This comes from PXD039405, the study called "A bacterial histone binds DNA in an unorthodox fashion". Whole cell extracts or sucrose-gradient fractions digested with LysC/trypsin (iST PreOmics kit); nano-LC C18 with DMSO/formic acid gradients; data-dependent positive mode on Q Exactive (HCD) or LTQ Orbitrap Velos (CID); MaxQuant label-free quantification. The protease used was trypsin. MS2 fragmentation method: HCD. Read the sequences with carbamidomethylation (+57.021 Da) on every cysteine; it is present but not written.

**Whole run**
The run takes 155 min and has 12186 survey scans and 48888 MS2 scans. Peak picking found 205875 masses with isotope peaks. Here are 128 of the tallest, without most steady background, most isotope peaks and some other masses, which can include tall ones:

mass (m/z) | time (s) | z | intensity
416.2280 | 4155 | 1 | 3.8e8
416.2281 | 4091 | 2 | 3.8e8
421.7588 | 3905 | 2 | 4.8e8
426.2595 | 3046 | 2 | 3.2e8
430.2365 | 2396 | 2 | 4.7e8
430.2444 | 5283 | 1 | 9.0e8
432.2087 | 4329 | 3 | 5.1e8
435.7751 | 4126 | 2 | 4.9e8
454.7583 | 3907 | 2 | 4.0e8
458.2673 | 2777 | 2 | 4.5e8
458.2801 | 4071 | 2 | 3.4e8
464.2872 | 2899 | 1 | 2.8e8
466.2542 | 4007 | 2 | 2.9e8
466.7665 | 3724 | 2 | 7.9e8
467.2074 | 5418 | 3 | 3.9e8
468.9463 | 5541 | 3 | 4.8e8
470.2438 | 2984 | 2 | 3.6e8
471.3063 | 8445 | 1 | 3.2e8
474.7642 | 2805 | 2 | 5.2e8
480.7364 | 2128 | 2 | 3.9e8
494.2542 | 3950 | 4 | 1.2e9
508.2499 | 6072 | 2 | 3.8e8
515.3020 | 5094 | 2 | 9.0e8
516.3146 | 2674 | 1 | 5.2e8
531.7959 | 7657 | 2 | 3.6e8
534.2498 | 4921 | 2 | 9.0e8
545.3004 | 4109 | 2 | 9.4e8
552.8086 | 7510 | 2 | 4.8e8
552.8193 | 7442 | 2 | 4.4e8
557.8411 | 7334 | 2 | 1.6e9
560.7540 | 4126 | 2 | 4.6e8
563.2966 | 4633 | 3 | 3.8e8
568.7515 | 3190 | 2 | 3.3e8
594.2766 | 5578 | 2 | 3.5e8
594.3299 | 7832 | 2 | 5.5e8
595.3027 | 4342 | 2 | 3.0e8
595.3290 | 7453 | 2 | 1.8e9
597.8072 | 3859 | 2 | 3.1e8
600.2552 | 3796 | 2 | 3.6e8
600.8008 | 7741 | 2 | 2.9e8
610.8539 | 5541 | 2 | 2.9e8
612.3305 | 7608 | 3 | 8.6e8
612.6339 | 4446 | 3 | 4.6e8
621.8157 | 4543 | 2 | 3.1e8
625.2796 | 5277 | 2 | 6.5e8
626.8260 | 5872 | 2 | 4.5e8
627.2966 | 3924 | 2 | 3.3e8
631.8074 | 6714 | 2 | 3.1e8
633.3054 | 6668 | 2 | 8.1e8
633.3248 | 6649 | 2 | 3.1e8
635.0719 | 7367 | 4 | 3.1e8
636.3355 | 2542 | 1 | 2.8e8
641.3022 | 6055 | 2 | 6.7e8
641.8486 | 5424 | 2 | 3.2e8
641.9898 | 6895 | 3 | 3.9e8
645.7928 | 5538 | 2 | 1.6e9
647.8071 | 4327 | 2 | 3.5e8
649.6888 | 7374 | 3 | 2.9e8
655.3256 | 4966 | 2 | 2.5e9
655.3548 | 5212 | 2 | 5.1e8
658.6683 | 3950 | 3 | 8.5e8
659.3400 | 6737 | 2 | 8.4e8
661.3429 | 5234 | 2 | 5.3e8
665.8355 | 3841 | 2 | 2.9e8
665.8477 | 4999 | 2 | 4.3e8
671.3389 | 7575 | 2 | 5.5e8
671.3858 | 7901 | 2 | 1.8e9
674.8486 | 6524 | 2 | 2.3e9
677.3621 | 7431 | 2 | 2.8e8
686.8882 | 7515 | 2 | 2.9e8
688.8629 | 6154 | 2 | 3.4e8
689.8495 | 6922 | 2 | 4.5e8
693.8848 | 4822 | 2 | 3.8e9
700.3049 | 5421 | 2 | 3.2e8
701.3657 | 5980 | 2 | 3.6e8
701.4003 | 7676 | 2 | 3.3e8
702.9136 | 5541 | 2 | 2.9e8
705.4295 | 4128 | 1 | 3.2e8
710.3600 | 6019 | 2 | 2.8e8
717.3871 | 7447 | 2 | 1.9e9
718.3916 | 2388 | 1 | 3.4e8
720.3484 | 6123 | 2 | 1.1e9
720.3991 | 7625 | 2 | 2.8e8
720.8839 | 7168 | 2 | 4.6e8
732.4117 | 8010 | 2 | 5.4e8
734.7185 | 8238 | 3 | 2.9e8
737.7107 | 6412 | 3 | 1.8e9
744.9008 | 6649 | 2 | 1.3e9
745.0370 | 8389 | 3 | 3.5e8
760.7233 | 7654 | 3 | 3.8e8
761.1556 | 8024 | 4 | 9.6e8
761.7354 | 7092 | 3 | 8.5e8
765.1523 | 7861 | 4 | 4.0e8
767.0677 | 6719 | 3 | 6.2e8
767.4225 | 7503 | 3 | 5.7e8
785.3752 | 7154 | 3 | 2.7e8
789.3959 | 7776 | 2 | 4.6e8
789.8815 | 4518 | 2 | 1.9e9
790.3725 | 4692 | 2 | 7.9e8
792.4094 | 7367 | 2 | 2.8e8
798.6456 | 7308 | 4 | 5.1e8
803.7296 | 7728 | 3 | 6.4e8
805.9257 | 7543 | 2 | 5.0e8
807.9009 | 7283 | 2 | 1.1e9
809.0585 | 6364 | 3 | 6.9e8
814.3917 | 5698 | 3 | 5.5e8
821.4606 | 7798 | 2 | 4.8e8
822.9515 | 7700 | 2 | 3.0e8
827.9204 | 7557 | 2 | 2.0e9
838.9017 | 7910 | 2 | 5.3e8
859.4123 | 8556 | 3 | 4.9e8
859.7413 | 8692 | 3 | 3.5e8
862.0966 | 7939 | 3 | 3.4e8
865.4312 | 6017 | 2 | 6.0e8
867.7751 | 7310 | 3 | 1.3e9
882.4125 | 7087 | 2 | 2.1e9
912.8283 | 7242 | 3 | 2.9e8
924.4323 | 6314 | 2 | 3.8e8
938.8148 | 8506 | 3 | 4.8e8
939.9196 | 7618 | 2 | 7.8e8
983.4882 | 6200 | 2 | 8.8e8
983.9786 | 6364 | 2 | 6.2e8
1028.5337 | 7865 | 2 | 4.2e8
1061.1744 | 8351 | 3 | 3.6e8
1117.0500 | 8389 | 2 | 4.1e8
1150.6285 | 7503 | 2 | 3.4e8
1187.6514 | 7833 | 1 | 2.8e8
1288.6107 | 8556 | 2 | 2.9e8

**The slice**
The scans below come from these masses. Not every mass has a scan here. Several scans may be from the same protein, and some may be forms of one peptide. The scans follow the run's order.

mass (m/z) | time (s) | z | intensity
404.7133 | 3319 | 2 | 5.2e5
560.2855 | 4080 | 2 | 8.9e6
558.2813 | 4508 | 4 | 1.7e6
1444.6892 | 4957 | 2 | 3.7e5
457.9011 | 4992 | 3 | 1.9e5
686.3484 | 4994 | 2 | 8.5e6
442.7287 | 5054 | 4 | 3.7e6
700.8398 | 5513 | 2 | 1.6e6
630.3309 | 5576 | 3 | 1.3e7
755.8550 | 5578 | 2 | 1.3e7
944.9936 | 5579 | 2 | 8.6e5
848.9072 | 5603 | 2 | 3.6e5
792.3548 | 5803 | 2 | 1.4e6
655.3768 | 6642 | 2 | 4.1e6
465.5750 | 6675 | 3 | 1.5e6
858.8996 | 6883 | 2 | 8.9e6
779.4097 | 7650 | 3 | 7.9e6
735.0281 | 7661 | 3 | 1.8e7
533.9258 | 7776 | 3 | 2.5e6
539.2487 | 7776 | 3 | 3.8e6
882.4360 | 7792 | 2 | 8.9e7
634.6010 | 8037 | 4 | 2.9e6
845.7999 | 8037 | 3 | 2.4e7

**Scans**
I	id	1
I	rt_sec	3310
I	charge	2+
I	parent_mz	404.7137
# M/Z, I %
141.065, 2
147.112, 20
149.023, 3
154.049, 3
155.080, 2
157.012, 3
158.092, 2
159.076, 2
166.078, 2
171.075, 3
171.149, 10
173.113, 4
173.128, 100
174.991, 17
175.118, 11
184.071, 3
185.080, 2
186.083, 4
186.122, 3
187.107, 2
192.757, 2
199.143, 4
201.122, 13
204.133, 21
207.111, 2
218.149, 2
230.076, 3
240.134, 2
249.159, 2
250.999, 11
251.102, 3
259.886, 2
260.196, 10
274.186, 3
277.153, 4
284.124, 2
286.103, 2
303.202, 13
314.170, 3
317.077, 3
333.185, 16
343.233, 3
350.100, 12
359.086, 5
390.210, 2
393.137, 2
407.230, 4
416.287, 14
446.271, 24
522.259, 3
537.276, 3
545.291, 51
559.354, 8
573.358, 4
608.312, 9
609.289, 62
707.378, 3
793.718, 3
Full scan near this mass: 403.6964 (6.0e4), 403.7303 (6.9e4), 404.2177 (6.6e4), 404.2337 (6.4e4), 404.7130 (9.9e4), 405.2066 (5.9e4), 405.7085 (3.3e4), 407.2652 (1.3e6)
Possible sequences:
- NDYLVGK: 0.80
- NDYIVGK: 0.10
Protein: Signal peptidase I (lepB, Q6MPK0)
Ion assignments (top candidate):
147.112  y1
186.122  y2-H2O
187.107  y2-NH3
204.133  y2
230.076  b2
303.202  y3
393.137  b3
416.287  y4
Probable co-eluting peptide: VVAFGASR/2 at m/z 403.73, with y1 175.118, b2 199.143, y3 333.185, y4 390.210, y5 537.276, y6 608.312, y7 707.378

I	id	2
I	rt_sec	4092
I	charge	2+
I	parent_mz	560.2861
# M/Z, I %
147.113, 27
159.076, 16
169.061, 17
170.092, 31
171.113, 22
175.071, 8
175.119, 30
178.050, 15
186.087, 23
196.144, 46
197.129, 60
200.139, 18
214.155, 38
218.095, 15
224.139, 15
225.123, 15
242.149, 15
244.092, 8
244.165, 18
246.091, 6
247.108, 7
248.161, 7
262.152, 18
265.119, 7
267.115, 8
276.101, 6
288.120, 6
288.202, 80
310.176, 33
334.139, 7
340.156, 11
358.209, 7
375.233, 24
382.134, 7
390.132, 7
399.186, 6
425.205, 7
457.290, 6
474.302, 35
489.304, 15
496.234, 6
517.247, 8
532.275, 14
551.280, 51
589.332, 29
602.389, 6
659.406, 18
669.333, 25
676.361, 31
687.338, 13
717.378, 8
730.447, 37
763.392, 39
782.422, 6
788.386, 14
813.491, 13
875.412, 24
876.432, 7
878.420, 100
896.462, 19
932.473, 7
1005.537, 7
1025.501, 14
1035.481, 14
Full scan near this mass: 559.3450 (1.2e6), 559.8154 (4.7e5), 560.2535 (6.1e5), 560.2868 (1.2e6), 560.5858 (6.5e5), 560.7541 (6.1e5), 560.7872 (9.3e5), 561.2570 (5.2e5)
Possible sequences:
- QIDSSDVLSR: 0.99
Protein: Capsular polysaccharide synthesis enzyme Cap5G (capG, Q6MME0)
Ion assignments:
175.119  y1
214.155  a2
224.139  b2-H2O
225.123  b2-NH3
242.149  b2
262.152  y2
358.209  y3-NH3
375.233  y3
474.302  y4
551.280  parent-H2O(2+)
589.332  y5
676.361  y6
763.392  y7
878.420  y8
Probable co-eluting peptide: NMSTYVDYK/2 at m/z 560.75, with y1 147.113, b2 246.091, y2 310.176, y3 425.205, y5 687.338, y6 788.386, y7 875.412

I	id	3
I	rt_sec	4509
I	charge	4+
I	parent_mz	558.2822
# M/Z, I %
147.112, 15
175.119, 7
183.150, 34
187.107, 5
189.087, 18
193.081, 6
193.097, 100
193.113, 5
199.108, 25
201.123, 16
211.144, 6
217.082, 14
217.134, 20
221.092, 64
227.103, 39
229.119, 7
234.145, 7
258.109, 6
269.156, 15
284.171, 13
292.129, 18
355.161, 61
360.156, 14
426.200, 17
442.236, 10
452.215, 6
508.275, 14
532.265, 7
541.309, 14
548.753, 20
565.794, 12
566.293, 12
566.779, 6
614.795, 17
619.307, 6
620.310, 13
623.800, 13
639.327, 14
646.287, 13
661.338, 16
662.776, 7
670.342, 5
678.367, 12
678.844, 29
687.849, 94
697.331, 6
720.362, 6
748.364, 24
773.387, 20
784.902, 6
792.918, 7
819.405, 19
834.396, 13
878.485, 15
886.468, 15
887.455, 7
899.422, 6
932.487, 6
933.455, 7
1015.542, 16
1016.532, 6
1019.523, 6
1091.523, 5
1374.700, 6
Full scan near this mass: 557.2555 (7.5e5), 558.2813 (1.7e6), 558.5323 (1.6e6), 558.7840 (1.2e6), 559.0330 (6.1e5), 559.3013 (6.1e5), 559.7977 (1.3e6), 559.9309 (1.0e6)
Possible sequences:
- GYAPEQPIPFDHSLHVGTHK: 0.99
Protein: Cytochrome c3 (Bd1607, Q6MMM0)
Ion assignments:
147.112  y1
183.150  internal PI-CO
193.097  a2
193.113  y3(2+)
199.108  internal PE-CO
201.123  internal SL
211.144  internal PI
221.092  b2
227.103  internal PE
258.109  internal EQ
284.171  y2
292.129  b3
355.161  internal PEQ
360.156  internal PFD
426.200  internal APEQ
442.236  y4
452.215  internal PEQP
508.275  y9(2+)
541.309  y5
565.794  y10(2+)
566.293  y10(2+) 13C
639.327  y11(2+)
646.287  b6
661.338  y6-NH3
678.367  y6
678.844  y12-H2O(2+)
687.849  y12(2+)
697.331  internal PFDHSL
792.918  y14(2+)
878.485  y8
1015.542  y9
1374.700  y12

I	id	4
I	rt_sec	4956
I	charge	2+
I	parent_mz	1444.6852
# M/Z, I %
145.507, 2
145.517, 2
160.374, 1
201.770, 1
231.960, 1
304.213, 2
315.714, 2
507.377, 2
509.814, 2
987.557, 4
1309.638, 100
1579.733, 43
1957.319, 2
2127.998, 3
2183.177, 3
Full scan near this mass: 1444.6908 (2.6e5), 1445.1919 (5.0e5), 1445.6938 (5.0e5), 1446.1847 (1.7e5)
Possible sequences: not identified

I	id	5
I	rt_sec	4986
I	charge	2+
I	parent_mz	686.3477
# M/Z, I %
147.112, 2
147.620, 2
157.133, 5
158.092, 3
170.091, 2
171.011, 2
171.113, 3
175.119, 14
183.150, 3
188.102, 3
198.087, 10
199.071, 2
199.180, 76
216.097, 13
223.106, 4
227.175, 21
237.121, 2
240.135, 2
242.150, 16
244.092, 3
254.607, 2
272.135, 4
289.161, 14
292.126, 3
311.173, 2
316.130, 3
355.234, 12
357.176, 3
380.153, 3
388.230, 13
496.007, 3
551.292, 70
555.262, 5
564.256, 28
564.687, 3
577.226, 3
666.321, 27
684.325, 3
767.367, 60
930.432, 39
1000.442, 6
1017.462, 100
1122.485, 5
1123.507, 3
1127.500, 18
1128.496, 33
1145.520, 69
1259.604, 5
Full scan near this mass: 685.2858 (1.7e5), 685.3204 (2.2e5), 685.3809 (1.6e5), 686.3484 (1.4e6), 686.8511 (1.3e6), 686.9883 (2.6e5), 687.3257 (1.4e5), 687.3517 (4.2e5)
Possible sequences:
- IIQSYTDYVNR: 0.99
Protein: Capsular polysaccharide synthesis enzyme Cap5G (capG, Q6MME0)
Ion assignments:
158.092  y1-NH3
175.119  y1
188.102  internal QS-CO
198.087  internal QS-H2O
199.180  a2
216.097  internal QS
227.175  b2
242.150  internal IQ
272.135  y2-NH3
289.161  y2
355.234  b3
388.230  y3
551.292  y4
564.256  y9-H2O(2+)
666.321  y5
767.367  y6
930.432  y7
1000.442  y8-NH3
1017.462  y8
1127.500  y9-H2O
1128.496  y9-NH3
1145.520  y9

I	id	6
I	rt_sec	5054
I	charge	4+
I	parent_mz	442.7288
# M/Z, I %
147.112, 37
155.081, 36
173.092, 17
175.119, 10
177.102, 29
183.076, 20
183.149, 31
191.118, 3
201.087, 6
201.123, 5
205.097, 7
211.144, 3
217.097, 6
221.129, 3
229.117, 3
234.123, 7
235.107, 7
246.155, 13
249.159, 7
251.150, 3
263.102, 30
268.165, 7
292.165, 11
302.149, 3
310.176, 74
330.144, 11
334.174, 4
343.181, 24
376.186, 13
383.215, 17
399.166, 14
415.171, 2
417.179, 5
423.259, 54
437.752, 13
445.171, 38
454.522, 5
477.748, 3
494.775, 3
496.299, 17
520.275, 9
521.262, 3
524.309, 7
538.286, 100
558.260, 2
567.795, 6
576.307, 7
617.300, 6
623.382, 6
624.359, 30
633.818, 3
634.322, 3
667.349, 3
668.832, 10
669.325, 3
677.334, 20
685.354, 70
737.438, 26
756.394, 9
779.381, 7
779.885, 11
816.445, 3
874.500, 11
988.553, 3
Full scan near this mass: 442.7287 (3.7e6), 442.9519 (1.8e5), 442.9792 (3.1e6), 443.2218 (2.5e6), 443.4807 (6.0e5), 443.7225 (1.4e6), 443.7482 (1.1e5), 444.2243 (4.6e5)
Possible sequences:
- PLGFSDYNHLQLHAR: 0.99
Protein: Capsular polysaccharide synthesis enzyme Cap5G (capG, Q6MME0)
Ion assignments:
175.119  y1
183.149  a2
211.144  b2
246.155  y2
268.165  b3
383.215  y3
415.171  internal YNH
437.752  y7(2+)
494.775  y8(2+)
496.299  y4
567.795  y9-NH3(2+)
576.307  y9(2+)
617.300  b6
624.359  y5
633.818  y10(2+)
634.322  y10(2+) 13C
668.832  y11-NH3(2+)
677.334  y11(2+)
737.438  y6
779.381  y13(2+)
779.885  y13(2+) 13C
874.500  y7
988.553  y8

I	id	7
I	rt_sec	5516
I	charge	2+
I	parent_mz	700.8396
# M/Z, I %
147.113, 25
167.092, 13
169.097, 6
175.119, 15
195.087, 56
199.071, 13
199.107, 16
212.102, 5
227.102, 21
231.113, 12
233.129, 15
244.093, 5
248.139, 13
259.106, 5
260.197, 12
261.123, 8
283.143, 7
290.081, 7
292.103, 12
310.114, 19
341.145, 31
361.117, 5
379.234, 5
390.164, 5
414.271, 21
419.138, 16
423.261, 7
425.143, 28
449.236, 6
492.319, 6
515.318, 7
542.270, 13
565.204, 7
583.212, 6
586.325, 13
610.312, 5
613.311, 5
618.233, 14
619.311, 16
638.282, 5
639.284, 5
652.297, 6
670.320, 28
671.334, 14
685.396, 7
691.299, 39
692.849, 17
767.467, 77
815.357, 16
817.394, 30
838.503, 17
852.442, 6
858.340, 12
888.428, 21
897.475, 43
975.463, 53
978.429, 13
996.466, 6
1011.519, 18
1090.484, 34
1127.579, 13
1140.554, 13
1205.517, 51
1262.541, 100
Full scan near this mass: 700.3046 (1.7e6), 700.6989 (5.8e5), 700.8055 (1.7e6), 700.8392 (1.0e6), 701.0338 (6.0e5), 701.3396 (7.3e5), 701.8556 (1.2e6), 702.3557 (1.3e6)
Possible sequences:
- YPENPDVYYIK: 0.99
Protein: Signal peptidase I (lepB, Q6MPK0)
Ion assignments:
147.113  y1
233.129  a2
260.197  y2
261.123  b2
390.164  b3
423.261  y3
449.236  y7(2+)
586.325  y4
610.312  y10-H2O(2+)
619.311  y10(2+)
685.396  y5
815.357  b7
897.475  y7
978.429  b8
1011.519  y8
1140.554  y9
Probable co-eluting peptide: HGDDSAFGAYFGR/2 at m/z 700.31, with y1 175.119, b2 195.087, b3 310.114, b4 425.143, y4 542.270, b6 583.212, y5 613.311, b9 858.340, y11 1205.517, y12 1262.541

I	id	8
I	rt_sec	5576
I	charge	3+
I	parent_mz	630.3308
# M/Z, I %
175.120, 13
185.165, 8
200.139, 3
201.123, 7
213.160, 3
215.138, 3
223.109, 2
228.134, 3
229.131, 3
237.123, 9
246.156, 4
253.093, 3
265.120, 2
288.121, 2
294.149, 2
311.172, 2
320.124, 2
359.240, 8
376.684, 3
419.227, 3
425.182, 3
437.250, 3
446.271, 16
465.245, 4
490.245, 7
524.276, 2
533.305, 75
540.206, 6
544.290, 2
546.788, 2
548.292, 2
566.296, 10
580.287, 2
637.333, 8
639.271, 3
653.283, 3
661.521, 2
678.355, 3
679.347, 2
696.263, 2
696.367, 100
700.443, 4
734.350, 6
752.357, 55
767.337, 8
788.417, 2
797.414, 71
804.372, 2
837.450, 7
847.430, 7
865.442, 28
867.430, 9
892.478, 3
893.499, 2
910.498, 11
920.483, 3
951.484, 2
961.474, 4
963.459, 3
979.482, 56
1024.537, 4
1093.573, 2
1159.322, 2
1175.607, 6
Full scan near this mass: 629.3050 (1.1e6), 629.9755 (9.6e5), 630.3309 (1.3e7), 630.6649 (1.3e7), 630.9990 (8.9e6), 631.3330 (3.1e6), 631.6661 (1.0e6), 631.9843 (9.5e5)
Possible sequences:
- IVDHTADINLTYSSIAR: 0.99
Protein: Capsular polysaccharide synthesis enzyme Cap5G (capG, Q6MME0)
Ion assignments:
175.120  y1
185.165  a2
200.139  internal IN-CO
201.123  internal SI
213.160  b2
215.138  internal LT
228.134  internal IN
229.131  y2-NH3
237.123  internal TY-CO
246.156  y2
253.093  internal DH
265.120  internal TY
288.121  internal TAD
359.240  y3
376.684  b7(2+)
437.250  a4
446.271  y4
465.245  b4
490.245  b9(2+)
533.305  y5
546.788  b10(2+)
566.296  b5
637.333  b6
678.355  y6-H2O
679.347  y6-NH3
696.367  y6
734.350  b7-H2O
752.357  b7
797.414  y7
837.450  a8
847.430  b8-H2O
865.442  b8
910.498  y8
951.484  a9
961.474  b9-H2O
979.482  b9
1024.537  y9
1175.607  b11-H2O

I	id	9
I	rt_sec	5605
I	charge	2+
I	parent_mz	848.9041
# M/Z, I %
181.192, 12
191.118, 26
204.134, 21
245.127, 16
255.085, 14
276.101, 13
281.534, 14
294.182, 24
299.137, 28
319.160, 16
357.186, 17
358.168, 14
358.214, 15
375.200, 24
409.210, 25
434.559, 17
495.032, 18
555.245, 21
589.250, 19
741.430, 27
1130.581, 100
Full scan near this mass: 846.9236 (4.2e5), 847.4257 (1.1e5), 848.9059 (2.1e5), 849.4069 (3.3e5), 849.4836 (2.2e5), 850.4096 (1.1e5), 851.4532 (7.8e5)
Possible sequences:
- AFEM[+15.9949]APYEGPLVNNK isolated at M+1: 0.60
Protein: Signal peptidase I (lepB, Q6MPK0), if the peptide is right
Ion assignments:
191.118  a2
357.186  y3-H2O
358.168  y3-NH3
375.200  y3
741.430  y7
1130.581  y10

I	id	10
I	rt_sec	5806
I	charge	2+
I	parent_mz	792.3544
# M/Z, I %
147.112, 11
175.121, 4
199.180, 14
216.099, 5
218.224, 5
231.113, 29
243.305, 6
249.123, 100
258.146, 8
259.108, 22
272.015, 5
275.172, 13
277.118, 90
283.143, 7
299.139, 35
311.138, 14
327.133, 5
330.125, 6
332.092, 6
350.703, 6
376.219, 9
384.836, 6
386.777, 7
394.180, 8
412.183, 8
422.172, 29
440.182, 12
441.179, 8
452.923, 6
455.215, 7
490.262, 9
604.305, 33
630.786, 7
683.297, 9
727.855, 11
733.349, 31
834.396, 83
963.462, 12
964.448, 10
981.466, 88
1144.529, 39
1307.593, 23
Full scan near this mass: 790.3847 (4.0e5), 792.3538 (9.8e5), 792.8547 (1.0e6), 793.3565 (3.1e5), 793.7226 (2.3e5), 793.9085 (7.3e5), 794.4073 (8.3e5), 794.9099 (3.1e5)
Possible sequences:
- EFYYFTENNTQK: 0.99
Protein: Signal peptidase I (lepB, Q6MPK0)
Ion assignments:
147.112  y1
216.099  internal NT
249.123  a2
258.146  y2-NH3
259.108  b2-H2O
275.172  y2
277.118  b2
283.143  internal FY-CO
299.139  internal YY-CO
311.138  internal FY
327.133  internal YY
376.219  y3
412.183  a3
422.172  b3-H2O
440.182  b3
490.262  y4
604.305  y5
733.349  y6
834.396  y7
963.462  y8-H2O
981.466  y8
1144.529  y9
1307.593  y10

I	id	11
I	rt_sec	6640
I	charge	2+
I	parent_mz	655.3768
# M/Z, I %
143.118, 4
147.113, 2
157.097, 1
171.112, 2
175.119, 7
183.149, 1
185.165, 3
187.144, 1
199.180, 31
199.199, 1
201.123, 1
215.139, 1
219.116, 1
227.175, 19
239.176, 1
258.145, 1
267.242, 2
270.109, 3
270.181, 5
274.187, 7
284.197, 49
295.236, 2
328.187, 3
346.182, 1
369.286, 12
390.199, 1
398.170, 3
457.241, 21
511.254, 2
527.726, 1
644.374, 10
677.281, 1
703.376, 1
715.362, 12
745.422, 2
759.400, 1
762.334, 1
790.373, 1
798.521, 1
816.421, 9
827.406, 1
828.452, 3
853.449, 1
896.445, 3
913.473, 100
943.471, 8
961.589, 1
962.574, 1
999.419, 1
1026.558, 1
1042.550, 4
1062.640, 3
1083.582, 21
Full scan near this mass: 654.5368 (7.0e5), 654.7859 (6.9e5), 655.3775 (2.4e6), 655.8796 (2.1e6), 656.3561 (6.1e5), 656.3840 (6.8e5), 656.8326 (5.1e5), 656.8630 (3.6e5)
Possible sequences:
- LIGLPGDQIEVR: 0.99
Protein: Signal peptidase I (lepB, Q6MPK0)
Ion assignments:
143.118  internal IG-CO
171.112  internal IG
175.119  y1
199.180  a2
227.175  b2
270.109  internal PGD
274.187  y2
284.197  b3
398.170  internal PGDQ
457.241  y8(2+)
511.254  internal PGDQI
644.374  y5
759.400  y6
816.421  y7
896.445  y8-NH3
913.473  y8
1026.558  y9
1083.582  y10
Probable co-eluting peptide: GVLVDIPDDIQK/2 at m/z 656.36, with y1 147.113, b2 157.097, b3 270.181, y6 715.362, y7 828.452, y8 943.471

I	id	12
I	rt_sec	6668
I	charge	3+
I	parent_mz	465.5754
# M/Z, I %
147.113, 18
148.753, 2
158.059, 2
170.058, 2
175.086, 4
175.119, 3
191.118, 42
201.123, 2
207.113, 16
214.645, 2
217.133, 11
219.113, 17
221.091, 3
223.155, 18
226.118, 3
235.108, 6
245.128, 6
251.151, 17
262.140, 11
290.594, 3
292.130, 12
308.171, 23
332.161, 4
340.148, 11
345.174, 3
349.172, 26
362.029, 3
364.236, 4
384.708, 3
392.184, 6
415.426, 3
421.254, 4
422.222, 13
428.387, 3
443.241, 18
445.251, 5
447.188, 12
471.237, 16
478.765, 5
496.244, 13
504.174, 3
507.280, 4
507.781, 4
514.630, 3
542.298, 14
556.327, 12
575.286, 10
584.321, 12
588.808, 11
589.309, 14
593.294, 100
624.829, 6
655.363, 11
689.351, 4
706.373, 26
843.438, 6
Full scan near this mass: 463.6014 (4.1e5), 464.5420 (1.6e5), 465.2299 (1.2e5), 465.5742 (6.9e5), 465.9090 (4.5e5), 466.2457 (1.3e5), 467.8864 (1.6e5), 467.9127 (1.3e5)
Possible sequences:
- FAYGLHIPFSDK: 0.99
Protein: Signal peptidase I (lepB, Q6MPK0)
Ion assignments:
147.113  y1
175.086  y3(2+)
191.118  a2
207.113  internal AY-CO
217.133  internal PF-CO
219.113  b2
221.091  internal YG
223.155  internal LH-CO
235.108  internal AY
245.128  internal PF
251.151  internal LH
262.140  y2
292.130  internal AYG
308.171  internal GLH
332.161  internal PFS
345.174  b6(2+)
349.172  y3
364.236  internal LHI
421.254  internal GLHI
422.222  y7(2+)
447.188  internal PFSD
471.237  internal YGLH
478.765  y8(2+)
496.244  y4
507.280  y9(2+)
507.781  y9(2+) 13C
575.286  y5-H2O
588.808  y10(2+)
589.309  y10(2+) 13C
593.294  y5
689.351  b6
706.373  y6
843.438  y7

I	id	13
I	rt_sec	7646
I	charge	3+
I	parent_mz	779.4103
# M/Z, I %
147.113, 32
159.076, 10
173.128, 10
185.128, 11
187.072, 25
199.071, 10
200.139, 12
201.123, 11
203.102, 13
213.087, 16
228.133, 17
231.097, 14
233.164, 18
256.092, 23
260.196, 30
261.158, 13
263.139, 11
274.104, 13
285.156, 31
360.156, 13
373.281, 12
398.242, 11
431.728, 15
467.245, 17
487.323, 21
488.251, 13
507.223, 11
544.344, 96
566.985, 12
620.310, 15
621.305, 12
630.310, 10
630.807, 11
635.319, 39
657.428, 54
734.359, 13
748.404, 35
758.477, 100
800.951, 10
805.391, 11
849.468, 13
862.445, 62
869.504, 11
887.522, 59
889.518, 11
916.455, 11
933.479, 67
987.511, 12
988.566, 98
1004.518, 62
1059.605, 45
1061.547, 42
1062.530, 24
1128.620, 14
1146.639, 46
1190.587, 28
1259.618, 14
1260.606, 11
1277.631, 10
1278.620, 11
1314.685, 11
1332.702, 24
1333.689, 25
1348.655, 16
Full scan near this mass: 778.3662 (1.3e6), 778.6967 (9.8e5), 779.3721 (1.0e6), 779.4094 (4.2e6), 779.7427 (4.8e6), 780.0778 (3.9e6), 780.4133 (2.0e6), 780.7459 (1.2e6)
Possible sequences:
- KPDFFLNAAGESATETIGNIIK: 0.99
Protein: Capsular polysaccharide synthesis enzyme Cap5G (capG, Q6MME0)
Ion assignments:
147.113  y1
159.076  internal SA
187.072  internal GE
200.139  internal LN-CO
203.102  internal TE-CO
213.087  internal PD
228.133  internal LN
231.097  internal TE
233.164  internal FL-CO
256.092  internal GES-H2O
260.196  y2
261.158  internal FL
274.104  internal GES
285.156  internal IGN
360.156  internal PDF
373.281  y3
398.242  internal IGNI
431.728  b7(2+)
467.245  b8(2+)
487.323  y4
488.251  b4
507.223  internal PDFF
544.344  y5
620.310  internal PDFFL
630.310  b12-H2O(2+)
630.807  b12-H2O(2+) 13C
635.319  b5
657.428  y6
748.404  b6
758.477  y7
862.445  b7
869.504  y8-H2O
887.522  y8
916.455  b8-NH3
933.479  b8
988.566  y9
1004.518  b9
1059.605  y10
1061.547  b10
1128.620  y11-H2O
1146.639  y11
1190.587  b11
1259.618  b12-H2O
1314.685  y13-H2O
1332.702  y13
1348.655  b13

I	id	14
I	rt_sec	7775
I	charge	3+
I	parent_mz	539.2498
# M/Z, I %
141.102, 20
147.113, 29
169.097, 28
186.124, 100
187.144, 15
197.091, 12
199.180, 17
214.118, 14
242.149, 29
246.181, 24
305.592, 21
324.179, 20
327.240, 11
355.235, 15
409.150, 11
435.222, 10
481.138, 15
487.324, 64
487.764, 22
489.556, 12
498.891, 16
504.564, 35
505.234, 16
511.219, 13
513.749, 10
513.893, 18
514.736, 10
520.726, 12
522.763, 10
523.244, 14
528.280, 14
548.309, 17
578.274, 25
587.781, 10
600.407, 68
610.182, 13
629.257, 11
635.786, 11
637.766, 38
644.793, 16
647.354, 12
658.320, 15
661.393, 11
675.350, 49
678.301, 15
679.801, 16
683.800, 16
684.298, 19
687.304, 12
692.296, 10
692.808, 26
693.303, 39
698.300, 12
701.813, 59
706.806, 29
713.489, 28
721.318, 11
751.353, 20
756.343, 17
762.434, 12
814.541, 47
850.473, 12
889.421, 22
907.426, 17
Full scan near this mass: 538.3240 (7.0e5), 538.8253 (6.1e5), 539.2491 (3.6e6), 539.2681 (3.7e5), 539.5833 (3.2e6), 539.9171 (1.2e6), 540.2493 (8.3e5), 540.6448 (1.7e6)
Possible sequences:
- NVNDELMTLLNSSK and a calcium ion in place of two protons (+37.947 Da), position not fixed by the fragments: 0.90
Protein: Iron-containing redox enzyme family protein (Bd2464, Q6MKD5)
Ion assignments:
147.113  y1
186.124  a2
197.091  b2-NH3
214.118  b2
435.222  y4
548.309  y5
578.274  y10-H2O(2+)
610.182  b5
635.786  y11-H2O(2+)
644.793  y11(2+)
661.393  y6
692.808  y12-H2O(2+)
693.303  y12-NH3(2+)
701.813  y12(2+)
751.353  y13(2+)
762.434  y7

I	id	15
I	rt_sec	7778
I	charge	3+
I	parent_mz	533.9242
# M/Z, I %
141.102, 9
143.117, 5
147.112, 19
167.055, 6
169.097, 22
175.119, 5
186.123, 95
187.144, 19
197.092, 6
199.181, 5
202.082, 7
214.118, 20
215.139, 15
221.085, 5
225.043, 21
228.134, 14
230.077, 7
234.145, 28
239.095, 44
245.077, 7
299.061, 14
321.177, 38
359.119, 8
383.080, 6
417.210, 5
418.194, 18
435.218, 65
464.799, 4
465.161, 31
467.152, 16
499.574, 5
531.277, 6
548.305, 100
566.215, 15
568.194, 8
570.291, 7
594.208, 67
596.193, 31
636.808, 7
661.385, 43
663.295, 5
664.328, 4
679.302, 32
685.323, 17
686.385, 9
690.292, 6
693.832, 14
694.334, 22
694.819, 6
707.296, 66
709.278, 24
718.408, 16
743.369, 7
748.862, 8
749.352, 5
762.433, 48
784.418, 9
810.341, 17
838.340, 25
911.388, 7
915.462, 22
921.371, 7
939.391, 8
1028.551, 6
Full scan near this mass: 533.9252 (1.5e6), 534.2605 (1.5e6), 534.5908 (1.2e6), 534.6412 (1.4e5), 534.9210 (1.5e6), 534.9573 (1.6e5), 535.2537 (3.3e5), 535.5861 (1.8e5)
Against scan 14, the neutral mass is about 15.98 Da lighter. Recurring here: that scan's b2, y1, y4, y5, y6 and y7. Moved by the same mass, divided by the ion's charge: that scan's b5 to 594.208, y11(2+) to 636.808, y12(2+) to 693.832, y13(2+) to 743.369.
Possible sequences:
- NVNDELMTLLNSSK + a sodium ion in place of a proton (+21.982 Da) (site open): 0.90
Protein: Iron-containing redox enzyme family protein (Bd2464, Q6MKD5)
Ion assignments:
147.112  y1
186.123  a2
187.144  internal TL-CO
197.092  b2-NH3
202.082  internal NS
214.118  b2
215.139  internal TL
228.134  internal LN
234.145  y2
321.177  y3
417.210  y4-H2O
418.194  y4-NH3
435.218  y4
531.277  y5-NH3
548.305  y5
566.215  a5
594.208  b5
636.808  y11(2+)
661.385  y6
679.302  a6
685.323  y12-NH3(2+)
693.832  y12(2+)
694.334  y12(2+) 13C
707.296  b6
743.369  y13(2+)
762.433  y7
810.341  a7
838.340  b7
911.388  a8
921.371  b8-H2O
939.391  b8

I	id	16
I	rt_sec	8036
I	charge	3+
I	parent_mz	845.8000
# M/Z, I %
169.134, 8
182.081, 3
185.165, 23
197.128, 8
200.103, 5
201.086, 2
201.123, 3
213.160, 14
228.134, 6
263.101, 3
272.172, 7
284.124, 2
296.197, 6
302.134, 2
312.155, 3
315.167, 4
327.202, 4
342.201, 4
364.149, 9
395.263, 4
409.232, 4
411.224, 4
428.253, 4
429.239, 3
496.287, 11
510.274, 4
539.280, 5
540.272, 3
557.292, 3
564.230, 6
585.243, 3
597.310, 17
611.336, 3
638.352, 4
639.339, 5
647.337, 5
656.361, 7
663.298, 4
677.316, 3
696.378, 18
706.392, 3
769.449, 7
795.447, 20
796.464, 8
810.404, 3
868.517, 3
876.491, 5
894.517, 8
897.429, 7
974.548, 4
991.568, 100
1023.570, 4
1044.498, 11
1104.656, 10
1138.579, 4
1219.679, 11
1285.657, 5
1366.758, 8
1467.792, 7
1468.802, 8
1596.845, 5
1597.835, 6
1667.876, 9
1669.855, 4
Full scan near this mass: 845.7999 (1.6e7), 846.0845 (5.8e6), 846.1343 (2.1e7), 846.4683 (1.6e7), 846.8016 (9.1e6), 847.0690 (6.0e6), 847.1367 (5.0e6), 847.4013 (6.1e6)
Possible sequences:
- LVESLNLVAETFDIPVVVSTHPR: 0.99
Protein: Capsular polysaccharide synthesis enzyme Cap5G (capG, Q6MME0)
Ion assignments:
169.134  internal PV-CO
185.165  a2
197.128  internal PV
201.086  internal AE
201.123  internal SL
213.160  b2
228.134  internal LN
263.101  internal FD
272.172  y2
284.124  internal AET-H2O
296.197  internal PVV
302.134  internal AET
315.167  internal SLN
327.202  internal NLV
342.201  b3
364.149  internal TFD
395.263  internal PVVV
409.232  y3
411.224  b4-H2O
428.253  internal SLNL
429.239  b4
496.287  y9(2+)
510.274  y4
597.310  y5
638.352  b6-H2O
639.339  b6-NH3
656.361  b6
696.378  y6
769.449  b7
795.447  y7
868.517  b8
894.517  y8
974.548  y9-NH3
991.568  y9
1104.656  y10
1219.679  y11
1366.758  y12
1467.792  y13
1468.802  y13 13C
1596.845  y14
1597.835  y14 13C
1667.876  y15

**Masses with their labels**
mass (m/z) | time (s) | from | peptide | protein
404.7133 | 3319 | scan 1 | NDYLVGK (I or L uncertain) | lepB
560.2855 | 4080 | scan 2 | QIDSSDVLSR | capG
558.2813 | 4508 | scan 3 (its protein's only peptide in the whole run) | GYAPEQPIPFDHSLHVGTHK | Cytochrome c3 (Q6MMM0) (rests on one peptide)
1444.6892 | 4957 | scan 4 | unlabelled | -
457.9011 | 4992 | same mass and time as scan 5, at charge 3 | IIQSYTDYVNR | capG
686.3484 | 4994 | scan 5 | IIQSYTDYVNR | capG
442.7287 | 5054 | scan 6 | PLGFSDYNHLQLHAR | capG
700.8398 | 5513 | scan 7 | YPENPDVYYIK | lepB
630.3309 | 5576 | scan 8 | IVDHTADINLTYSSIAR | capG
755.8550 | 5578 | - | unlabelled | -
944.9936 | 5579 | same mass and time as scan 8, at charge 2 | IVDHTADINLTYSSIAR | capG
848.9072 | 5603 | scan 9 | AFEM[+15.9949]APYEGPLVNNK isolated at M+1 (uncertain) | lepB, if the peptide is right
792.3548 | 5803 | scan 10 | EFYYFTENNTQK | lepB
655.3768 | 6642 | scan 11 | LIGLPGDQIEVR | lepB
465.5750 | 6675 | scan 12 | FAYGLHIPFSDK | lepB
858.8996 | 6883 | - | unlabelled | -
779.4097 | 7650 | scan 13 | KPDFFLNAAGESATETIGNIIK | capG
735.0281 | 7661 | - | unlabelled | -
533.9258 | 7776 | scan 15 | NVNDELMTLLNSSK + a sodium ion in place of a proton (+21.982 Da) (site open) | Iron-containing redox enzyme family protein (Q6MKD5)
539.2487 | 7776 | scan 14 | NVNDELMTLLNSSK and a calcium ion in place of two protons (+37.947 Da), position not fixed by the fragments | Iron-containing redox enzyme family protein (Q6MKD5)
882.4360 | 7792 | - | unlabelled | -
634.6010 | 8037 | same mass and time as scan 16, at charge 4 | LVESLNLVAETFDIPVVVSTHPR | capG
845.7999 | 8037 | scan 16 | LVESLNLVAETFDIPVVVSTHPR | capG

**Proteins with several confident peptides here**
- Scans 1, 7, 10, 11 and 12: 5 peptides of Signal peptidase I (lepB, Q6MPK0). These scans cover residues 61-72, 90-100, 102-113, 138-149 and 195-201 of its 235 residues. Scan 9 may belong here too.
- Scans 2, 5, 6, 8, 13 and 16: 6 peptides of Capsular polysaccharide synthesis enzyme Cap5G (capG, Q6MME0). These scans cover residues 57-78, 136-152, 182-191, 219-241, 262-276 and 360-370 of its 375 residues.